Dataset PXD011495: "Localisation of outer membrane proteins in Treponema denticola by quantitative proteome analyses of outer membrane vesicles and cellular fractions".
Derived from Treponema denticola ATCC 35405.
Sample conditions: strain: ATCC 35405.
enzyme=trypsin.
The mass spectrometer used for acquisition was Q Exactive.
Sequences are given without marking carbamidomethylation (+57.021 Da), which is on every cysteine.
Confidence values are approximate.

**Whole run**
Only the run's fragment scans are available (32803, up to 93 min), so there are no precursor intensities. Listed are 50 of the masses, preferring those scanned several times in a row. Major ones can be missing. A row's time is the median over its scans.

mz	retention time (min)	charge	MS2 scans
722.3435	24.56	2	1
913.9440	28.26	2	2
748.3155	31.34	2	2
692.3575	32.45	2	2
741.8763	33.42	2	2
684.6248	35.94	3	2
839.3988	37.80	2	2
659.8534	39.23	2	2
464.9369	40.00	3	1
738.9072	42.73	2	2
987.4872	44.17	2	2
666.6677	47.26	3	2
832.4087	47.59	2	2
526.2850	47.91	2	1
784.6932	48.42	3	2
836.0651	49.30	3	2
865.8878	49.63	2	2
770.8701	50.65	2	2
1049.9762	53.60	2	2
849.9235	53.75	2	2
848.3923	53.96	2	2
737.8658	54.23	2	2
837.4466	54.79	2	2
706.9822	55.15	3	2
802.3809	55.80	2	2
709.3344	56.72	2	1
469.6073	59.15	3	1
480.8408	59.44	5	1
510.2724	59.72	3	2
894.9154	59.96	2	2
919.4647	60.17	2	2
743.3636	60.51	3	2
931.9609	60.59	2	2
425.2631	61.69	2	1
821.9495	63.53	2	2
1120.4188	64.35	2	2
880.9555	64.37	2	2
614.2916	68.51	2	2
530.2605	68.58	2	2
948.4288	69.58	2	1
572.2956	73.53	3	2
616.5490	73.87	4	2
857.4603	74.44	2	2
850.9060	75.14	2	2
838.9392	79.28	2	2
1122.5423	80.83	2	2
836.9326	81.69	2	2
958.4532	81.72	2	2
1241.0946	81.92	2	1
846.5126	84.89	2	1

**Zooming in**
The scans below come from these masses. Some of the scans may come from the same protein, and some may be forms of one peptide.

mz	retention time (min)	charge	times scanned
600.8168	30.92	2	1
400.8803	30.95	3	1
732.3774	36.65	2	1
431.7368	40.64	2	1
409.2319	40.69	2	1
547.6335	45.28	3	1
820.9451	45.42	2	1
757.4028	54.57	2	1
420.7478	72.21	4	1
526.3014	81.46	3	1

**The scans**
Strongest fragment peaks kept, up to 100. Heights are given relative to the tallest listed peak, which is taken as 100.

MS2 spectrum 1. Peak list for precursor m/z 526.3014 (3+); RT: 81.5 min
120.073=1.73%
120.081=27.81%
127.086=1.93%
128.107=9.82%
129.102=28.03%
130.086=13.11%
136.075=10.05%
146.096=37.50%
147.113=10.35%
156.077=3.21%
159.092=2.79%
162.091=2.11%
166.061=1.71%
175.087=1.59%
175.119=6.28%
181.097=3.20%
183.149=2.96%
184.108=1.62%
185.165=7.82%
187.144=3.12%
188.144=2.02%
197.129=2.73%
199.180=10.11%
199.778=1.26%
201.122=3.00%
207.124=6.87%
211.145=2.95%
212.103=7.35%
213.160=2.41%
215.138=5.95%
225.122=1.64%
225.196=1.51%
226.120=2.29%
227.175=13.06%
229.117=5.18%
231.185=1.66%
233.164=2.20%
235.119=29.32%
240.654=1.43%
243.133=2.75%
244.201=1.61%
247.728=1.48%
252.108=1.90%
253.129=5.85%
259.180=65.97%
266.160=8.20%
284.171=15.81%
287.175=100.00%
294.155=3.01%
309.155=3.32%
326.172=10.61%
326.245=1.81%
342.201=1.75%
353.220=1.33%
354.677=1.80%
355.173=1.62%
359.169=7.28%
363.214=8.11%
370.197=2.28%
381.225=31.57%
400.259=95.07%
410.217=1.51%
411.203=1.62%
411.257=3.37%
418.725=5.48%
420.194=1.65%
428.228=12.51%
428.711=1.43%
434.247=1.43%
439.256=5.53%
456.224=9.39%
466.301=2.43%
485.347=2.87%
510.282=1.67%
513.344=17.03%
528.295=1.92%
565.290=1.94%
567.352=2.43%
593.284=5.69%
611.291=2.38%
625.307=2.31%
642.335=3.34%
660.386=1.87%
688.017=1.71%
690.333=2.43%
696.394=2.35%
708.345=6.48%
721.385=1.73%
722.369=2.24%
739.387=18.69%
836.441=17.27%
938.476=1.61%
Leading candidate: [Delta:H(2)C(2)]-LFLLVEPPNFPHK (highly likely)
What each peak is: 147.113 = y1 | 284.171 = y2 | 381.225 = y3 | 528.295 = y4 | 642.335 = y5 | 739.387 = y6 | 370.197 = y6++ | 836.441 = y7 | 418.725 = y7++ | 287.175 = b2 | 400.259 = b3 | 513.344 = b4 | 129.102 = y1-H2O | 130.086 = y1-NH3 | 266.160 = y2-H2O | 363.214 = y3-H2O | 510.282 = y4-H2O | 625.307 = y5-NH3 | 259.180 = a2 | 485.347 = a4 | 184.108 = int PN-CO | 185.165 = int LV-CO | 199.180 = int LL-CO | 201.122 = int VE-CO | 207.124 = int PH-CO | 212.103 = int PN | 213.160 = int LV | 227.175 = int LL | 229.117 = int VE | 235.119 = int PH | 309.155 = int PPN | 326.172 = int VEP | 326.245 = int LLV | 342.201 = int LVE | 359.169 = int PNF | 439.256 = int LVEP | 456.224 = int PPNF | 593.284 = int PNFPH | 690.333 = int PPNFPH | 120.081 = F immonium

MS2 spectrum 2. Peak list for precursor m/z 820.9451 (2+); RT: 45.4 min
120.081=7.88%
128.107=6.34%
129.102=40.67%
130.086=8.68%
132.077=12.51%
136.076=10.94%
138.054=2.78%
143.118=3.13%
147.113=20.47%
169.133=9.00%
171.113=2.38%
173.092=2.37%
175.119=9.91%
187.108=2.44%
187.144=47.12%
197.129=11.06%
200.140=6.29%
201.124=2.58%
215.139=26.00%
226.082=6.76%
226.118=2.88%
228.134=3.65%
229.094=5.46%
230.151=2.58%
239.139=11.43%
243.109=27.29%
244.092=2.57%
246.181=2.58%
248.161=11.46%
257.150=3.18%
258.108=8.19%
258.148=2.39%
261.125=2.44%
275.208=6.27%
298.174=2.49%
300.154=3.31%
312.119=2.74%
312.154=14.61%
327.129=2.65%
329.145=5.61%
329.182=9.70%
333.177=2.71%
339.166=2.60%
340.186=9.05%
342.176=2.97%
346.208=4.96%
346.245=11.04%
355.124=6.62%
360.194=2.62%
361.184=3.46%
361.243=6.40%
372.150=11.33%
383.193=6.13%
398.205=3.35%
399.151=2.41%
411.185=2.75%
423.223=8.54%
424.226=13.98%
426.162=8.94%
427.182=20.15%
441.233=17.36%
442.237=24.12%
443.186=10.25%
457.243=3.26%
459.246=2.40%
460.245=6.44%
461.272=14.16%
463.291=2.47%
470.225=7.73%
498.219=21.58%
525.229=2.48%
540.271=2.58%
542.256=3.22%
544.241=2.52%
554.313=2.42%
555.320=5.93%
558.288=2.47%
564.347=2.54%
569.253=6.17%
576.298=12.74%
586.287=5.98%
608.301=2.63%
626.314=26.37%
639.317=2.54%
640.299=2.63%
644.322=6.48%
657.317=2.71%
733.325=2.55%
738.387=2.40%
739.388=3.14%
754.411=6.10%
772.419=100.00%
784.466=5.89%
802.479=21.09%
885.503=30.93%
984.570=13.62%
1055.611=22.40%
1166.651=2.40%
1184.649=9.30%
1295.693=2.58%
Leading candidate: TLNQEAVIPVDDAKK (almost certain)
What each peak is: 147.113 = y1 | 275.208 = y2 | 346.245 = y3 | 461.272 = y4 | 576.298 = y5 | 772.419 = y7 | 885.503 = y8 | 984.570 = y9 | 1055.611 = y10 | 1184.649 = y11 | 215.139 = b2 | 329.182 = b3 | 457.243 = b4 | 586.287 = b5 | 657.317 = b6 | 129.102 = y1-H2O | 130.086 = y1-NH3 | 558.288 = y5-H2O | 754.411 = y7-H2O | 1166.651 = y11-H2O | 1295.693 = y12-NH3 | 197.129 = b2-H2O | 312.154 = b3-NH3 | 569.253 = b5-NH3 | 640.299 = b6-NH3 | 187.144 = a2 | 143.118 = int AV-CO | 171.113 = int AV | 200.140 = int AK | 228.134 = int LN | 243.109 = int NQ | 258.108 = int QE | 300.154 = int EAV | 329.145 = int QEA | 372.150 = int NQE | 427.182 = int PVDD | 443.186 = int NQEA | 498.219 = int PVDDA | 626.314 = int PVDDAK

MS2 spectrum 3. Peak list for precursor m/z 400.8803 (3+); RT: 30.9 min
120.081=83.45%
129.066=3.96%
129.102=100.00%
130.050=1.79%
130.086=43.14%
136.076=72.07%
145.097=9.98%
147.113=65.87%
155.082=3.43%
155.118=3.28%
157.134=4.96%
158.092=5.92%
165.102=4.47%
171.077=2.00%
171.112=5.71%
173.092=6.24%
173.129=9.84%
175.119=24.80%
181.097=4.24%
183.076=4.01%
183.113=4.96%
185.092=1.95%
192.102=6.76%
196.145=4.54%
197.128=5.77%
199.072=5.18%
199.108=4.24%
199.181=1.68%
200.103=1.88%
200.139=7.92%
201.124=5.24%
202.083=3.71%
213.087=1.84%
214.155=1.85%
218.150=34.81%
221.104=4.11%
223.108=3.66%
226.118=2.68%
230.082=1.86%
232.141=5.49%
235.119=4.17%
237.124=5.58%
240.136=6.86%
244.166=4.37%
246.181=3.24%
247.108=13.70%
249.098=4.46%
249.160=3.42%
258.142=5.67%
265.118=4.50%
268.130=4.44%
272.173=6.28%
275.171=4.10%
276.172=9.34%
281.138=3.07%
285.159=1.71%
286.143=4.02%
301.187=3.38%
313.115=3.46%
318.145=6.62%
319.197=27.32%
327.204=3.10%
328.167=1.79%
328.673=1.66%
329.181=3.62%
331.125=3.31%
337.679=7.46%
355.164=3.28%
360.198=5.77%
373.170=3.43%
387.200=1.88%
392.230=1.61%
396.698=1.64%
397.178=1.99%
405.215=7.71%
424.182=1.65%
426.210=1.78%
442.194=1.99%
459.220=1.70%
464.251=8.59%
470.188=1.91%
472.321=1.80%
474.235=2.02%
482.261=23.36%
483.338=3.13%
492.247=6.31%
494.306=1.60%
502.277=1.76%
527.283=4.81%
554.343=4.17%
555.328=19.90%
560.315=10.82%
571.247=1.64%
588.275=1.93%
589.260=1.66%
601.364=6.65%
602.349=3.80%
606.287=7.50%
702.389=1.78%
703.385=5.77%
Leading candidate: FKESNIYTAK (almost certain)
What each peak is: 147.113 = y1 | 218.150 = y2 | 319.197 = y3 | 482.261 = y4 | 527.283 = y9++ | 276.172 = b2 | 405.215 = b3 | 492.247 = b4 | 606.287 = b5 | 129.102 = y1-H2O | 130.086 = y1-NH3 | 200.139 = y2-H2O | 201.124 = y2-NH3 | 301.187 = y3-H2O | 464.251 = y4-H2O | 387.200 = b3-H2O | 474.235 = b4-H2O | 588.275 = b5-H2O | 589.260 = b5-NH3 | 145.097 = int TA-CO | 155.082 = int TA-H2O | 173.092 = int TA | 202.083 = int SN | 237.124 = int YT-CO | 247.108 = int YT-H2O | 265.118 = int YT | 313.115 = int ESN-H2O | 331.125 = int ESN | 459.220 = int KESN | 120.081 = F immonium | 136.076 = Y immonium

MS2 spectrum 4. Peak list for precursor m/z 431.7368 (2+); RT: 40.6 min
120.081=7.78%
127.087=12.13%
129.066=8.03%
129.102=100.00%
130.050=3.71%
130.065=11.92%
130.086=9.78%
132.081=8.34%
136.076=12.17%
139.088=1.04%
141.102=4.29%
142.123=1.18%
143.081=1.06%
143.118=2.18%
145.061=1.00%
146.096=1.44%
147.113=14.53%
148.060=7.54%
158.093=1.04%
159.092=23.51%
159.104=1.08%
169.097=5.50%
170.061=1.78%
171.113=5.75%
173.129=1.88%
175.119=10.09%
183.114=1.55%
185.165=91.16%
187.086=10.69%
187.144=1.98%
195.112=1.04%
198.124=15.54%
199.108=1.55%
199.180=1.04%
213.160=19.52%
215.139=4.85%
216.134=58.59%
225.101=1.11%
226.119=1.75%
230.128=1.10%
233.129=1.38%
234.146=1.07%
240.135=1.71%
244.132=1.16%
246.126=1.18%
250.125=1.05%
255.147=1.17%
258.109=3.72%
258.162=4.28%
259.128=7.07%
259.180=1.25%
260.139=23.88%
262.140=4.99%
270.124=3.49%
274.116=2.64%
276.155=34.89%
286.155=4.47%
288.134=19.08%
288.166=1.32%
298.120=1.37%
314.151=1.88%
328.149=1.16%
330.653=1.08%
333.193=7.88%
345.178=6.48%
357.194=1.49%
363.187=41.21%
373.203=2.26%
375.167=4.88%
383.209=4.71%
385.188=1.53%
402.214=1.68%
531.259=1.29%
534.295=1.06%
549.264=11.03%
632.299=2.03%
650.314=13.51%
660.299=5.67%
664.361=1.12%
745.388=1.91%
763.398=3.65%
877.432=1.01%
Leading candidate: VLTWSKE (almost certain)
What each peak is: 148.060 = y1 | 276.155 = y2 | 363.187 = y3 | 549.264 = y4 | 650.314 = y5 | 763.398 = y6 | 213.160 = b2 | 130.050 = y1-H2O | 259.128 = y2-NH3 | 345.178 = y3-H2O | 531.259 = y4-H2O | 632.299 = y5-H2O | 745.388 = y6-H2O | 185.165 = a2 | 375.167 = int TWS | 402.214 = int WSK | 159.092 = W immonium

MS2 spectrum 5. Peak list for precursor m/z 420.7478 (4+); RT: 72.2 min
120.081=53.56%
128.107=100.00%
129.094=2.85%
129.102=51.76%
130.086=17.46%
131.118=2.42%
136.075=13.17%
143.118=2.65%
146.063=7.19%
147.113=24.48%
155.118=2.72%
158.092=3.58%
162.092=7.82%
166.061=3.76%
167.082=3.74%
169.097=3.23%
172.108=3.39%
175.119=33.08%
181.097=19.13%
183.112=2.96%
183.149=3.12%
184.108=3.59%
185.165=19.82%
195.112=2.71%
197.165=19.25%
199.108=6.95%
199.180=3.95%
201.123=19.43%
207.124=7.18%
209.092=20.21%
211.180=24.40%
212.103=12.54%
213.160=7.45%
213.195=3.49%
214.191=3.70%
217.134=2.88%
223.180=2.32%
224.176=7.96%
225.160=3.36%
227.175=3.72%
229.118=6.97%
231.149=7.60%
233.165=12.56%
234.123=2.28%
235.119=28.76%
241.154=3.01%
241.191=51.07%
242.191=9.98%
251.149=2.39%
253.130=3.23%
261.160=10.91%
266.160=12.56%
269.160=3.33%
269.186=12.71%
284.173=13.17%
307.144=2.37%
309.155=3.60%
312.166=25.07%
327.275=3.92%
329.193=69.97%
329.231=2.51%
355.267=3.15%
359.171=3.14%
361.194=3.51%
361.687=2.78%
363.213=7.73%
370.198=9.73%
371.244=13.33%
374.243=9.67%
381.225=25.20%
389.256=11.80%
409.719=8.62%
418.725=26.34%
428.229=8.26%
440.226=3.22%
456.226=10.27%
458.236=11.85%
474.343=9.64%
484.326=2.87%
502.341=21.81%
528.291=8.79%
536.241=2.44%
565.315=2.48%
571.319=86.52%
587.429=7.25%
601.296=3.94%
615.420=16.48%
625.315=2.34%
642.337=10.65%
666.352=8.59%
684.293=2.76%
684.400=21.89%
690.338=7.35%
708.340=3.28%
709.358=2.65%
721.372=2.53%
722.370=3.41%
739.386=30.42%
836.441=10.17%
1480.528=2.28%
Leading candidate: KLFLLVEPPNFPHK with an M+1 precursor (almost certain)
What each peak is: 147.113 = y1 | 284.173 = y2 | 381.225 = y3 | 528.291 = y4 | 642.337 = y5 | 739.386 = y6 | 370.198 = y6++ | 836.441 = y7 | 418.725 = y7++ | 389.256 = b3 | 502.341 = b4 | 615.420 = b5 | 129.102 = y1-H2O | 130.086 = y1-NH3 | 266.160 = y2-H2O | 363.213 = y3-H2O | 625.315 = y5-NH3 | 722.370 = y6-NH3 | 361.687 = y6-NH3++ | 224.176 = b2-H2O | 225.160 = b2-NH3 | 371.244 = b3-H2O | 484.326 = b4-H2O | 214.191 = a2 | 474.343 = a4 | 587.429 = a5 | 309.155 = int PPN | 359.171 = int PNF | 374.243 = int LFL | 456.226 = int PPNF | 690.338 = int PPNFPH | 120.081 = F immonium

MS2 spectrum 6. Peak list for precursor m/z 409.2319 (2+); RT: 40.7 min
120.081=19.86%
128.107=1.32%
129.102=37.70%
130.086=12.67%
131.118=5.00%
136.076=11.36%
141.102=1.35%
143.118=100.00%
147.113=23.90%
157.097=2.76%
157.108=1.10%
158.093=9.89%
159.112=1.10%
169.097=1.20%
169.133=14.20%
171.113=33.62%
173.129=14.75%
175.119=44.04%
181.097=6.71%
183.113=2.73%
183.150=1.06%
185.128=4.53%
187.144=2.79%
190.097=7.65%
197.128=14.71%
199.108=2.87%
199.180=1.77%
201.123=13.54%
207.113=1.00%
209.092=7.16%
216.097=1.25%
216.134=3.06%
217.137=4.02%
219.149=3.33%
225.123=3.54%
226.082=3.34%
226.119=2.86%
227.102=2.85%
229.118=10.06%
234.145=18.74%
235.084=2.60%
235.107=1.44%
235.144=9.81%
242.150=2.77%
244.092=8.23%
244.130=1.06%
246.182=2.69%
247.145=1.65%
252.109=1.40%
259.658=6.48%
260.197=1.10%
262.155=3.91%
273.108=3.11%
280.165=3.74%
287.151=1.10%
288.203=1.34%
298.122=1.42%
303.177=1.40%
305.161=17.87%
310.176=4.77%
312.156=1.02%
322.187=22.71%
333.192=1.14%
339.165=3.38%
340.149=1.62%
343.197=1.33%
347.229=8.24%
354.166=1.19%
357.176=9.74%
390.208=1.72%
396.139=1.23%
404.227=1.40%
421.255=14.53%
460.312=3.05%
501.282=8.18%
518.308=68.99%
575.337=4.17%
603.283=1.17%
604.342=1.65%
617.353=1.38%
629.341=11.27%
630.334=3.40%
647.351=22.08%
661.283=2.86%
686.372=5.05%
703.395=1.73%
Leading candidate: AVEPVFR (almost certain)
What each peak is: 175.119 = y1 | 322.187 = y2 | 421.255 = y3 | 518.308 = y4 | 259.658 = y4++ | 647.351 = y5 | 171.113 = b2 | 157.108 = y1-H2O | 158.093 = y1-NH3 | 305.161 = y2-NH3 | 404.227 = y3-NH3 | 501.282 = y4-NH3 | 629.341 = y5-H2O | 143.118 = a2 | 169.133 = int PV-CO | 197.128 = int PV | 199.108 = int EP-CO | 201.123 = int VE-CO | 209.092 = int EP-H2O | 219.149 = int VF-CO | 227.102 = int EP | 229.118 = int VE | 247.145 = int VF | 120.081 = F immonium
Probable co-eluting peptide: IQDILSK (2+, m/z 408.74): 147.113 = y1 | 234.145 = y2 | 242.150 = b2 | 347.229 = y3 | 357.176 = b3 | 460.312 = y4 | 575.337 = y5 | 703.395 = y6

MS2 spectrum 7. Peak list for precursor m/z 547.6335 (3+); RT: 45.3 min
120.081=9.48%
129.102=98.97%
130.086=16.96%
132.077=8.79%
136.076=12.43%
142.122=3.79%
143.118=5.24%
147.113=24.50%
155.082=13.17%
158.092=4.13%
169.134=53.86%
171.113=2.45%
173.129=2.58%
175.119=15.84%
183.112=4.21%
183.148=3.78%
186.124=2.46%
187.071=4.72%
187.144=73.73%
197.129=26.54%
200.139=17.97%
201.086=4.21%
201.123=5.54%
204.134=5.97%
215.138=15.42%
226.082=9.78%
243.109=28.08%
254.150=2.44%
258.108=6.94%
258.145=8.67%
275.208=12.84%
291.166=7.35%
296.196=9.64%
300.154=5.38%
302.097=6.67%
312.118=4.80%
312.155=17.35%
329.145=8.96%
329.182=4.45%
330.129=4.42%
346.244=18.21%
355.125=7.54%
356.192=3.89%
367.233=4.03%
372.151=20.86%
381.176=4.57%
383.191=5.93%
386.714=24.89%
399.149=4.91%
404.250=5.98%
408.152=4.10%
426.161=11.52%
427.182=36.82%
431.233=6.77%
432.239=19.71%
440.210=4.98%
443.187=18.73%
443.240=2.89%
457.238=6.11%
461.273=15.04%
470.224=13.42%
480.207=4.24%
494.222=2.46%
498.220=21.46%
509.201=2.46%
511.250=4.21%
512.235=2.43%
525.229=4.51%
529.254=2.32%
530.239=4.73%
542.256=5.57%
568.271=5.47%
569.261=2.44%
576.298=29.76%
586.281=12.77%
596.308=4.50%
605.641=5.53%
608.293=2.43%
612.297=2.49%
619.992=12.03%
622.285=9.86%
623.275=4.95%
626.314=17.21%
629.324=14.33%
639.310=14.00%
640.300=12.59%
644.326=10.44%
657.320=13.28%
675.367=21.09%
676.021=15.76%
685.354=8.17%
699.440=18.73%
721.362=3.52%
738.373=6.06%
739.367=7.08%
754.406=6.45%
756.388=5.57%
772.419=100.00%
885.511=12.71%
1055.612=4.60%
Same neutral mass as scan 2, at another charge and at about the same time. Shared peaks include scan 2's y1, y2, y3, y4, y5, y7, y8 and y10.
Leading candidate: TLNQEAVIPVDDAKK (almost certain)
What each peak is: 147.113 = y1 | 275.208 = y2 | 346.244 = y3 | 461.273 = y4 | 576.298 = y5 | 675.367 = y6 | 772.419 = y7 | 386.714 = y7++ | 885.511 = y8 | 1055.612 = y10 | 215.138 = b2 | 329.182 = b3 | 457.238 = b4 | 586.281 = b5 | 657.320 = b6 | 756.388 = b7 | 129.102 = y1-H2O | 130.086 = y1-NH3 | 754.406 = y7-H2O | 197.129 = b2-H2O | 312.155 = b3-NH3 | 440.210 = b4-NH3 | 568.271 = b5-H2O | 569.261 = b5-NH3 | 639.310 = b6-H2O | 738.373 = b7-H2O | 739.367 = b7-NH3 | 187.144 = a2 | 629.324 = a6 | 143.118 = int AV-CO | 171.113 = int AV | 187.071 = int DA | 200.139 = int AK | 201.086 = int EA | 243.109 = int NQ | 258.108 = int QE | 300.154 = int EAV | 302.097 = int DDA | 329.145 = int QEA | 330.129 = int VDD | 356.192 = int LNQ | 372.151 = int NQE | 427.182 = int PVDD | 443.187 = int NQEA | 498.220 = int PVDDA | 626.314 = int PVDDAK

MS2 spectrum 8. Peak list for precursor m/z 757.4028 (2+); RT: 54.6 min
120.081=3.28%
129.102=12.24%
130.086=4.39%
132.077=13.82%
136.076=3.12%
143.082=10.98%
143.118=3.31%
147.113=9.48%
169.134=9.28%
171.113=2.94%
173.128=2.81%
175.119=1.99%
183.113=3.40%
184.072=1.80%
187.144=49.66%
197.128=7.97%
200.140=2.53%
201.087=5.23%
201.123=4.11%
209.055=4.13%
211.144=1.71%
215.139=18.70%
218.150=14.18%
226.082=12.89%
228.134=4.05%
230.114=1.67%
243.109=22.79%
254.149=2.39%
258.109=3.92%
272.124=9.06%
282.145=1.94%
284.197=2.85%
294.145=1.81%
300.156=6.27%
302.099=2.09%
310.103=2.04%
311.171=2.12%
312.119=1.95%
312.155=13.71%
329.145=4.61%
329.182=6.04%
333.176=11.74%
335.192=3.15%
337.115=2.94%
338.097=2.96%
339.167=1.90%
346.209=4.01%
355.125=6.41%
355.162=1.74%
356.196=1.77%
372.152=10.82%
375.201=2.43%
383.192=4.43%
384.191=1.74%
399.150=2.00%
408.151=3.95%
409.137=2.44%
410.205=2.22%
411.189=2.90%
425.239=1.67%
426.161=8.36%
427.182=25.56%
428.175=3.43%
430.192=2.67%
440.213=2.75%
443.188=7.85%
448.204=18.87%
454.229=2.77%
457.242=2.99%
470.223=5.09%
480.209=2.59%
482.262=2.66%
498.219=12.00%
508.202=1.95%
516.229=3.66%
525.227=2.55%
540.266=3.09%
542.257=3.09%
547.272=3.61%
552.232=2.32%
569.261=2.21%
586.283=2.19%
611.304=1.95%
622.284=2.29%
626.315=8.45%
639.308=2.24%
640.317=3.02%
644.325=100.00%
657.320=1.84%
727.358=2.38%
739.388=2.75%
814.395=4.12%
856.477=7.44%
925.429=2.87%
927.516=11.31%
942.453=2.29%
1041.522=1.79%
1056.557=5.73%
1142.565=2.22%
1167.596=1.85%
Leading candidate: TLNQEAVIPVDDAK with an M+1 precursor (almost certain)
What each peak is: 147.113 = y1 | 218.150 = y2 | 333.176 = y3 | 448.204 = y4 | 547.272 = y5 | 644.325 = y6 | 856.477 = y8 | 927.516 = y9 | 1056.557 = y10 | 215.139 = b2 | 329.182 = b3 | 457.242 = b4 | 586.283 = b5 | 657.320 = b6 | 129.102 = y1-H2O | 130.086 = y1-NH3 | 200.140 = y2-H2O | 201.123 = y2-NH3 | 430.192 = y4-H2O | 626.315 = y6-H2O | 1167.596 = y11-NH3 | 197.128 = b2-H2O | 311.171 = b3-H2O | 312.155 = b3-NH3 | 440.213 = b4-NH3 | 569.261 = b5-NH3 | 639.308 = b6-H2O | 187.144 = a2 | 143.118 = int AV-CO | 171.113 = int AV | 201.087 = int EA | 211.144 = int IP | 228.134 = int LN | 230.114 = int QE-CO | 243.109 = int NQ | 258.109 = int QE | 282.145 = int EAV-H2O | 284.197 = int AVI | 300.156 = int EAV | 302.099 = int DDA | 329.145 = int QEA | 356.196 = int LNQ | 372.152 = int NQE | 425.239 = int IPVD | 427.182 = int PVDD | 443.188 = int NQEA | 498.219 = int PVDDA | 640.317 = b6-H2O isotope

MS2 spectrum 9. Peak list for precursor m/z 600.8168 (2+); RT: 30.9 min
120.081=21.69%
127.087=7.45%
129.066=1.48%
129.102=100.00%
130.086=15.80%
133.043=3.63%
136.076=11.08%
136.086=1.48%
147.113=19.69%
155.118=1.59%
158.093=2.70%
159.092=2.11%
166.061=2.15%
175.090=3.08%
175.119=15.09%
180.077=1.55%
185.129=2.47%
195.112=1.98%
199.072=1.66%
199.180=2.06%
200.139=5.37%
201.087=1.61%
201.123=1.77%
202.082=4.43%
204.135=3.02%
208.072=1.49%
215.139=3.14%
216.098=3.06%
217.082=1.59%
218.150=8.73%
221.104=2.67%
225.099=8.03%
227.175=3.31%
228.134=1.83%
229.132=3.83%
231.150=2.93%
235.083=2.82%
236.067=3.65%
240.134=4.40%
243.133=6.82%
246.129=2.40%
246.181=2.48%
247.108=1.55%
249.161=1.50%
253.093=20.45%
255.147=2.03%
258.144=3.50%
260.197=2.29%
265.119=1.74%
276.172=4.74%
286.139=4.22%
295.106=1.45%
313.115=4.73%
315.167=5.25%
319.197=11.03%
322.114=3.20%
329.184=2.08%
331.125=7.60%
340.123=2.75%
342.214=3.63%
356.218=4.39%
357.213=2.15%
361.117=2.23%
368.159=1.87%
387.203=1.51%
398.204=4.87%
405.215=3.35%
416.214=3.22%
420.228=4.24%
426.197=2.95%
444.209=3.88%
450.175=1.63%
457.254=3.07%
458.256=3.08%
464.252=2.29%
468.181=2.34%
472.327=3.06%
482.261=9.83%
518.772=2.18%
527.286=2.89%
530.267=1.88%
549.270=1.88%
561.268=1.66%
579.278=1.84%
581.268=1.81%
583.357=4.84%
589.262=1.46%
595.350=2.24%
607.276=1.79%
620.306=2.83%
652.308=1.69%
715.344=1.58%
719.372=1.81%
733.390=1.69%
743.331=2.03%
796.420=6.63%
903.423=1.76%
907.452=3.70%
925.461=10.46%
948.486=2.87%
Same neutral mass as scan 3, at another charge and at about the same time. Recurring here: that scan's b2, b3, y1, y2, y3, y4 and y9++.
Leading candidate: FKESNIYTAK (almost certain)
What each peak is: 147.113 = y1 | 218.150 = y2 | 319.197 = y3 | 482.261 = y4 | 595.350 = y5 | 796.420 = y7 | 925.461 = y8 | 527.286 = y9++ | 276.172 = b2 | 405.215 = b3 | 719.372 = b6 | 129.102 = y1-H2O | 130.086 = y1-NH3 | 200.139 = y2-H2O | 201.123 = y2-NH3 | 464.252 = y4-H2O | 907.452 = y8-H2O | 518.772 = y9-NH3++ | 387.203 = b3-H2O | 589.262 = b5-NH3 | 313.115 = int ESN-H2O | 315.167 = int SNI | 331.125 = int ESN | 444.209 = int ESNI | 120.081 = F immonium | 136.076 = Y immonium

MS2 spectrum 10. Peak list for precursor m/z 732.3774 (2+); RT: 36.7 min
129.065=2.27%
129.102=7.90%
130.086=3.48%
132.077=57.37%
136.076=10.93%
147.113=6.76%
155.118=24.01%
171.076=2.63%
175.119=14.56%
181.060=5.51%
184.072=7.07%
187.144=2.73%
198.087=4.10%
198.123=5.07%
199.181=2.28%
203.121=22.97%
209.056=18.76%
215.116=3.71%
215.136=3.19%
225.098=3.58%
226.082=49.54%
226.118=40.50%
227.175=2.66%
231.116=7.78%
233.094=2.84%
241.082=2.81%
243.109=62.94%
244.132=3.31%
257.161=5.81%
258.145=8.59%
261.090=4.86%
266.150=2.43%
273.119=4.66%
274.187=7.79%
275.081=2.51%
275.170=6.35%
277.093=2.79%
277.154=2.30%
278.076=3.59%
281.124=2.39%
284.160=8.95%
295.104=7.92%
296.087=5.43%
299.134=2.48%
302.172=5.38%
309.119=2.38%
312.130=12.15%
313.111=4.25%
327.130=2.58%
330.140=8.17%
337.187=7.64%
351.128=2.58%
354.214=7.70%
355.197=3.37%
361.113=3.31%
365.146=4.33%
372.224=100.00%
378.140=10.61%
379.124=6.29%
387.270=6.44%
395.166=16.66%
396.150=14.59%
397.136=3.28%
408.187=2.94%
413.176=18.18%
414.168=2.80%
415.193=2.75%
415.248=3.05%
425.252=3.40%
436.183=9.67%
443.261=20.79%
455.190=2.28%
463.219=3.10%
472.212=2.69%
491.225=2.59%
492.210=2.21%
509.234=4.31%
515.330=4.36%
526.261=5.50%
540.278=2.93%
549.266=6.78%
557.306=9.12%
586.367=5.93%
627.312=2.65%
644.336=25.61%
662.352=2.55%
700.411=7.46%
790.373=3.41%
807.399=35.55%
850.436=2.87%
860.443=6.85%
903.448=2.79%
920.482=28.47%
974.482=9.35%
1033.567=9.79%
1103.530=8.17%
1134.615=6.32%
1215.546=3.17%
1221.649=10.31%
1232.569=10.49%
Leading candidate: NQSTIIYSNAPQK (almost certain)
What each peak is: 147.113 = y1 | 275.170 = y2 | 372.224 = y3 | 443.261 = y4 | 557.306 = y5 | 644.336 = y6 | 807.399 = y7 | 920.482 = y8 | 1033.567 = y9 | 1134.615 = y10 | 1221.649 = y11 | 243.109 = b2 | 330.140 = b3 | 129.102 = y1-H2O | 130.086 = y1-NH3 | 257.161 = y2-H2O | 258.145 = y2-NH3 | 354.214 = y3-H2O | 355.197 = y3-NH3 | 425.252 = y4-H2O | 540.278 = y5-NH3 | 627.312 = y6-NH3 | 790.373 = y7-NH3 | 903.448 = y8-NH3 | 225.098 = b2-H2O | 226.082 = b2-NH3 | 312.130 = b3-H2O | 313.111 = b3-NH3 | 413.176 = b4-H2O | 526.261 = b5-H2O | 215.116 = a2 | 198.123 = int PQ-CO | 199.181 = int II-CO | 226.118 = int PQ | 227.175 = int II | 273.119 = int SNA | 277.154 = int IY | 284.160 = int STI-H2O | 302.172 = int STI | 365.146 = int YSN | 436.183 = int YSNA | 136.076 = Y immonium
Probable co-eluting peptide: VMEENCNAQIVR (2+, m/z 731.84): 175.119 = y1 | 231.116 = b2 | 274.187 = y2 | 387.270 = y3 | 515.330 = y4 | 586.367 = y5 | 700.411 = y6 | 860.443 = y7 | 974.482 = y8 | 1103.530 = y9 | 1232.569 = y10

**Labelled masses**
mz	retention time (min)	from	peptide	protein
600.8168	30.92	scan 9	FKESNIYTAK	Uncharacterized protein (Q73LC1)
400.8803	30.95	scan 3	FKESNIYTAK	Uncharacterized protein (Q73LC1)
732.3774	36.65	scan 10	NQSTIIYSNAPQK	Uncharacterized protein (Q73LC1)
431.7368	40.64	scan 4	VLTWSKE	Uncharacterized protein (Q73LC1)
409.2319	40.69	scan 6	AVEPVFR	Uncharacterized protein (Q73LC1)
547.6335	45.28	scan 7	TLNQEAVIPVDDAKK	Uncharacterized protein (Q73LC1)
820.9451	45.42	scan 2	TLNQEAVIPVDDAKK	Uncharacterized protein (Q73LC1)
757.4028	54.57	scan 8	TLNQEAVIPVDDAK with an M+1 precursor	Uncharacterized protein (Q73LC1)
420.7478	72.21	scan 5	KLFLLVEPPNFPHK with an M+1 precursor	Uncharacterized protein (Q73LC1)
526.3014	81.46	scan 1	[Delta:H(2)C(2)]-LFLLVEPPNFPHK	Uncharacterized protein (Q73LC1)

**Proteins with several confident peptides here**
- Scans 1, 2, 3, 4, 5, 6, 7, 8, 9 and 10: 8 peptides of Uncharacterized protein (TDE_1944, Q73LC1). These scans cover residues 65-85, 95-117, 153-167 and 179-185 of its 185 residues.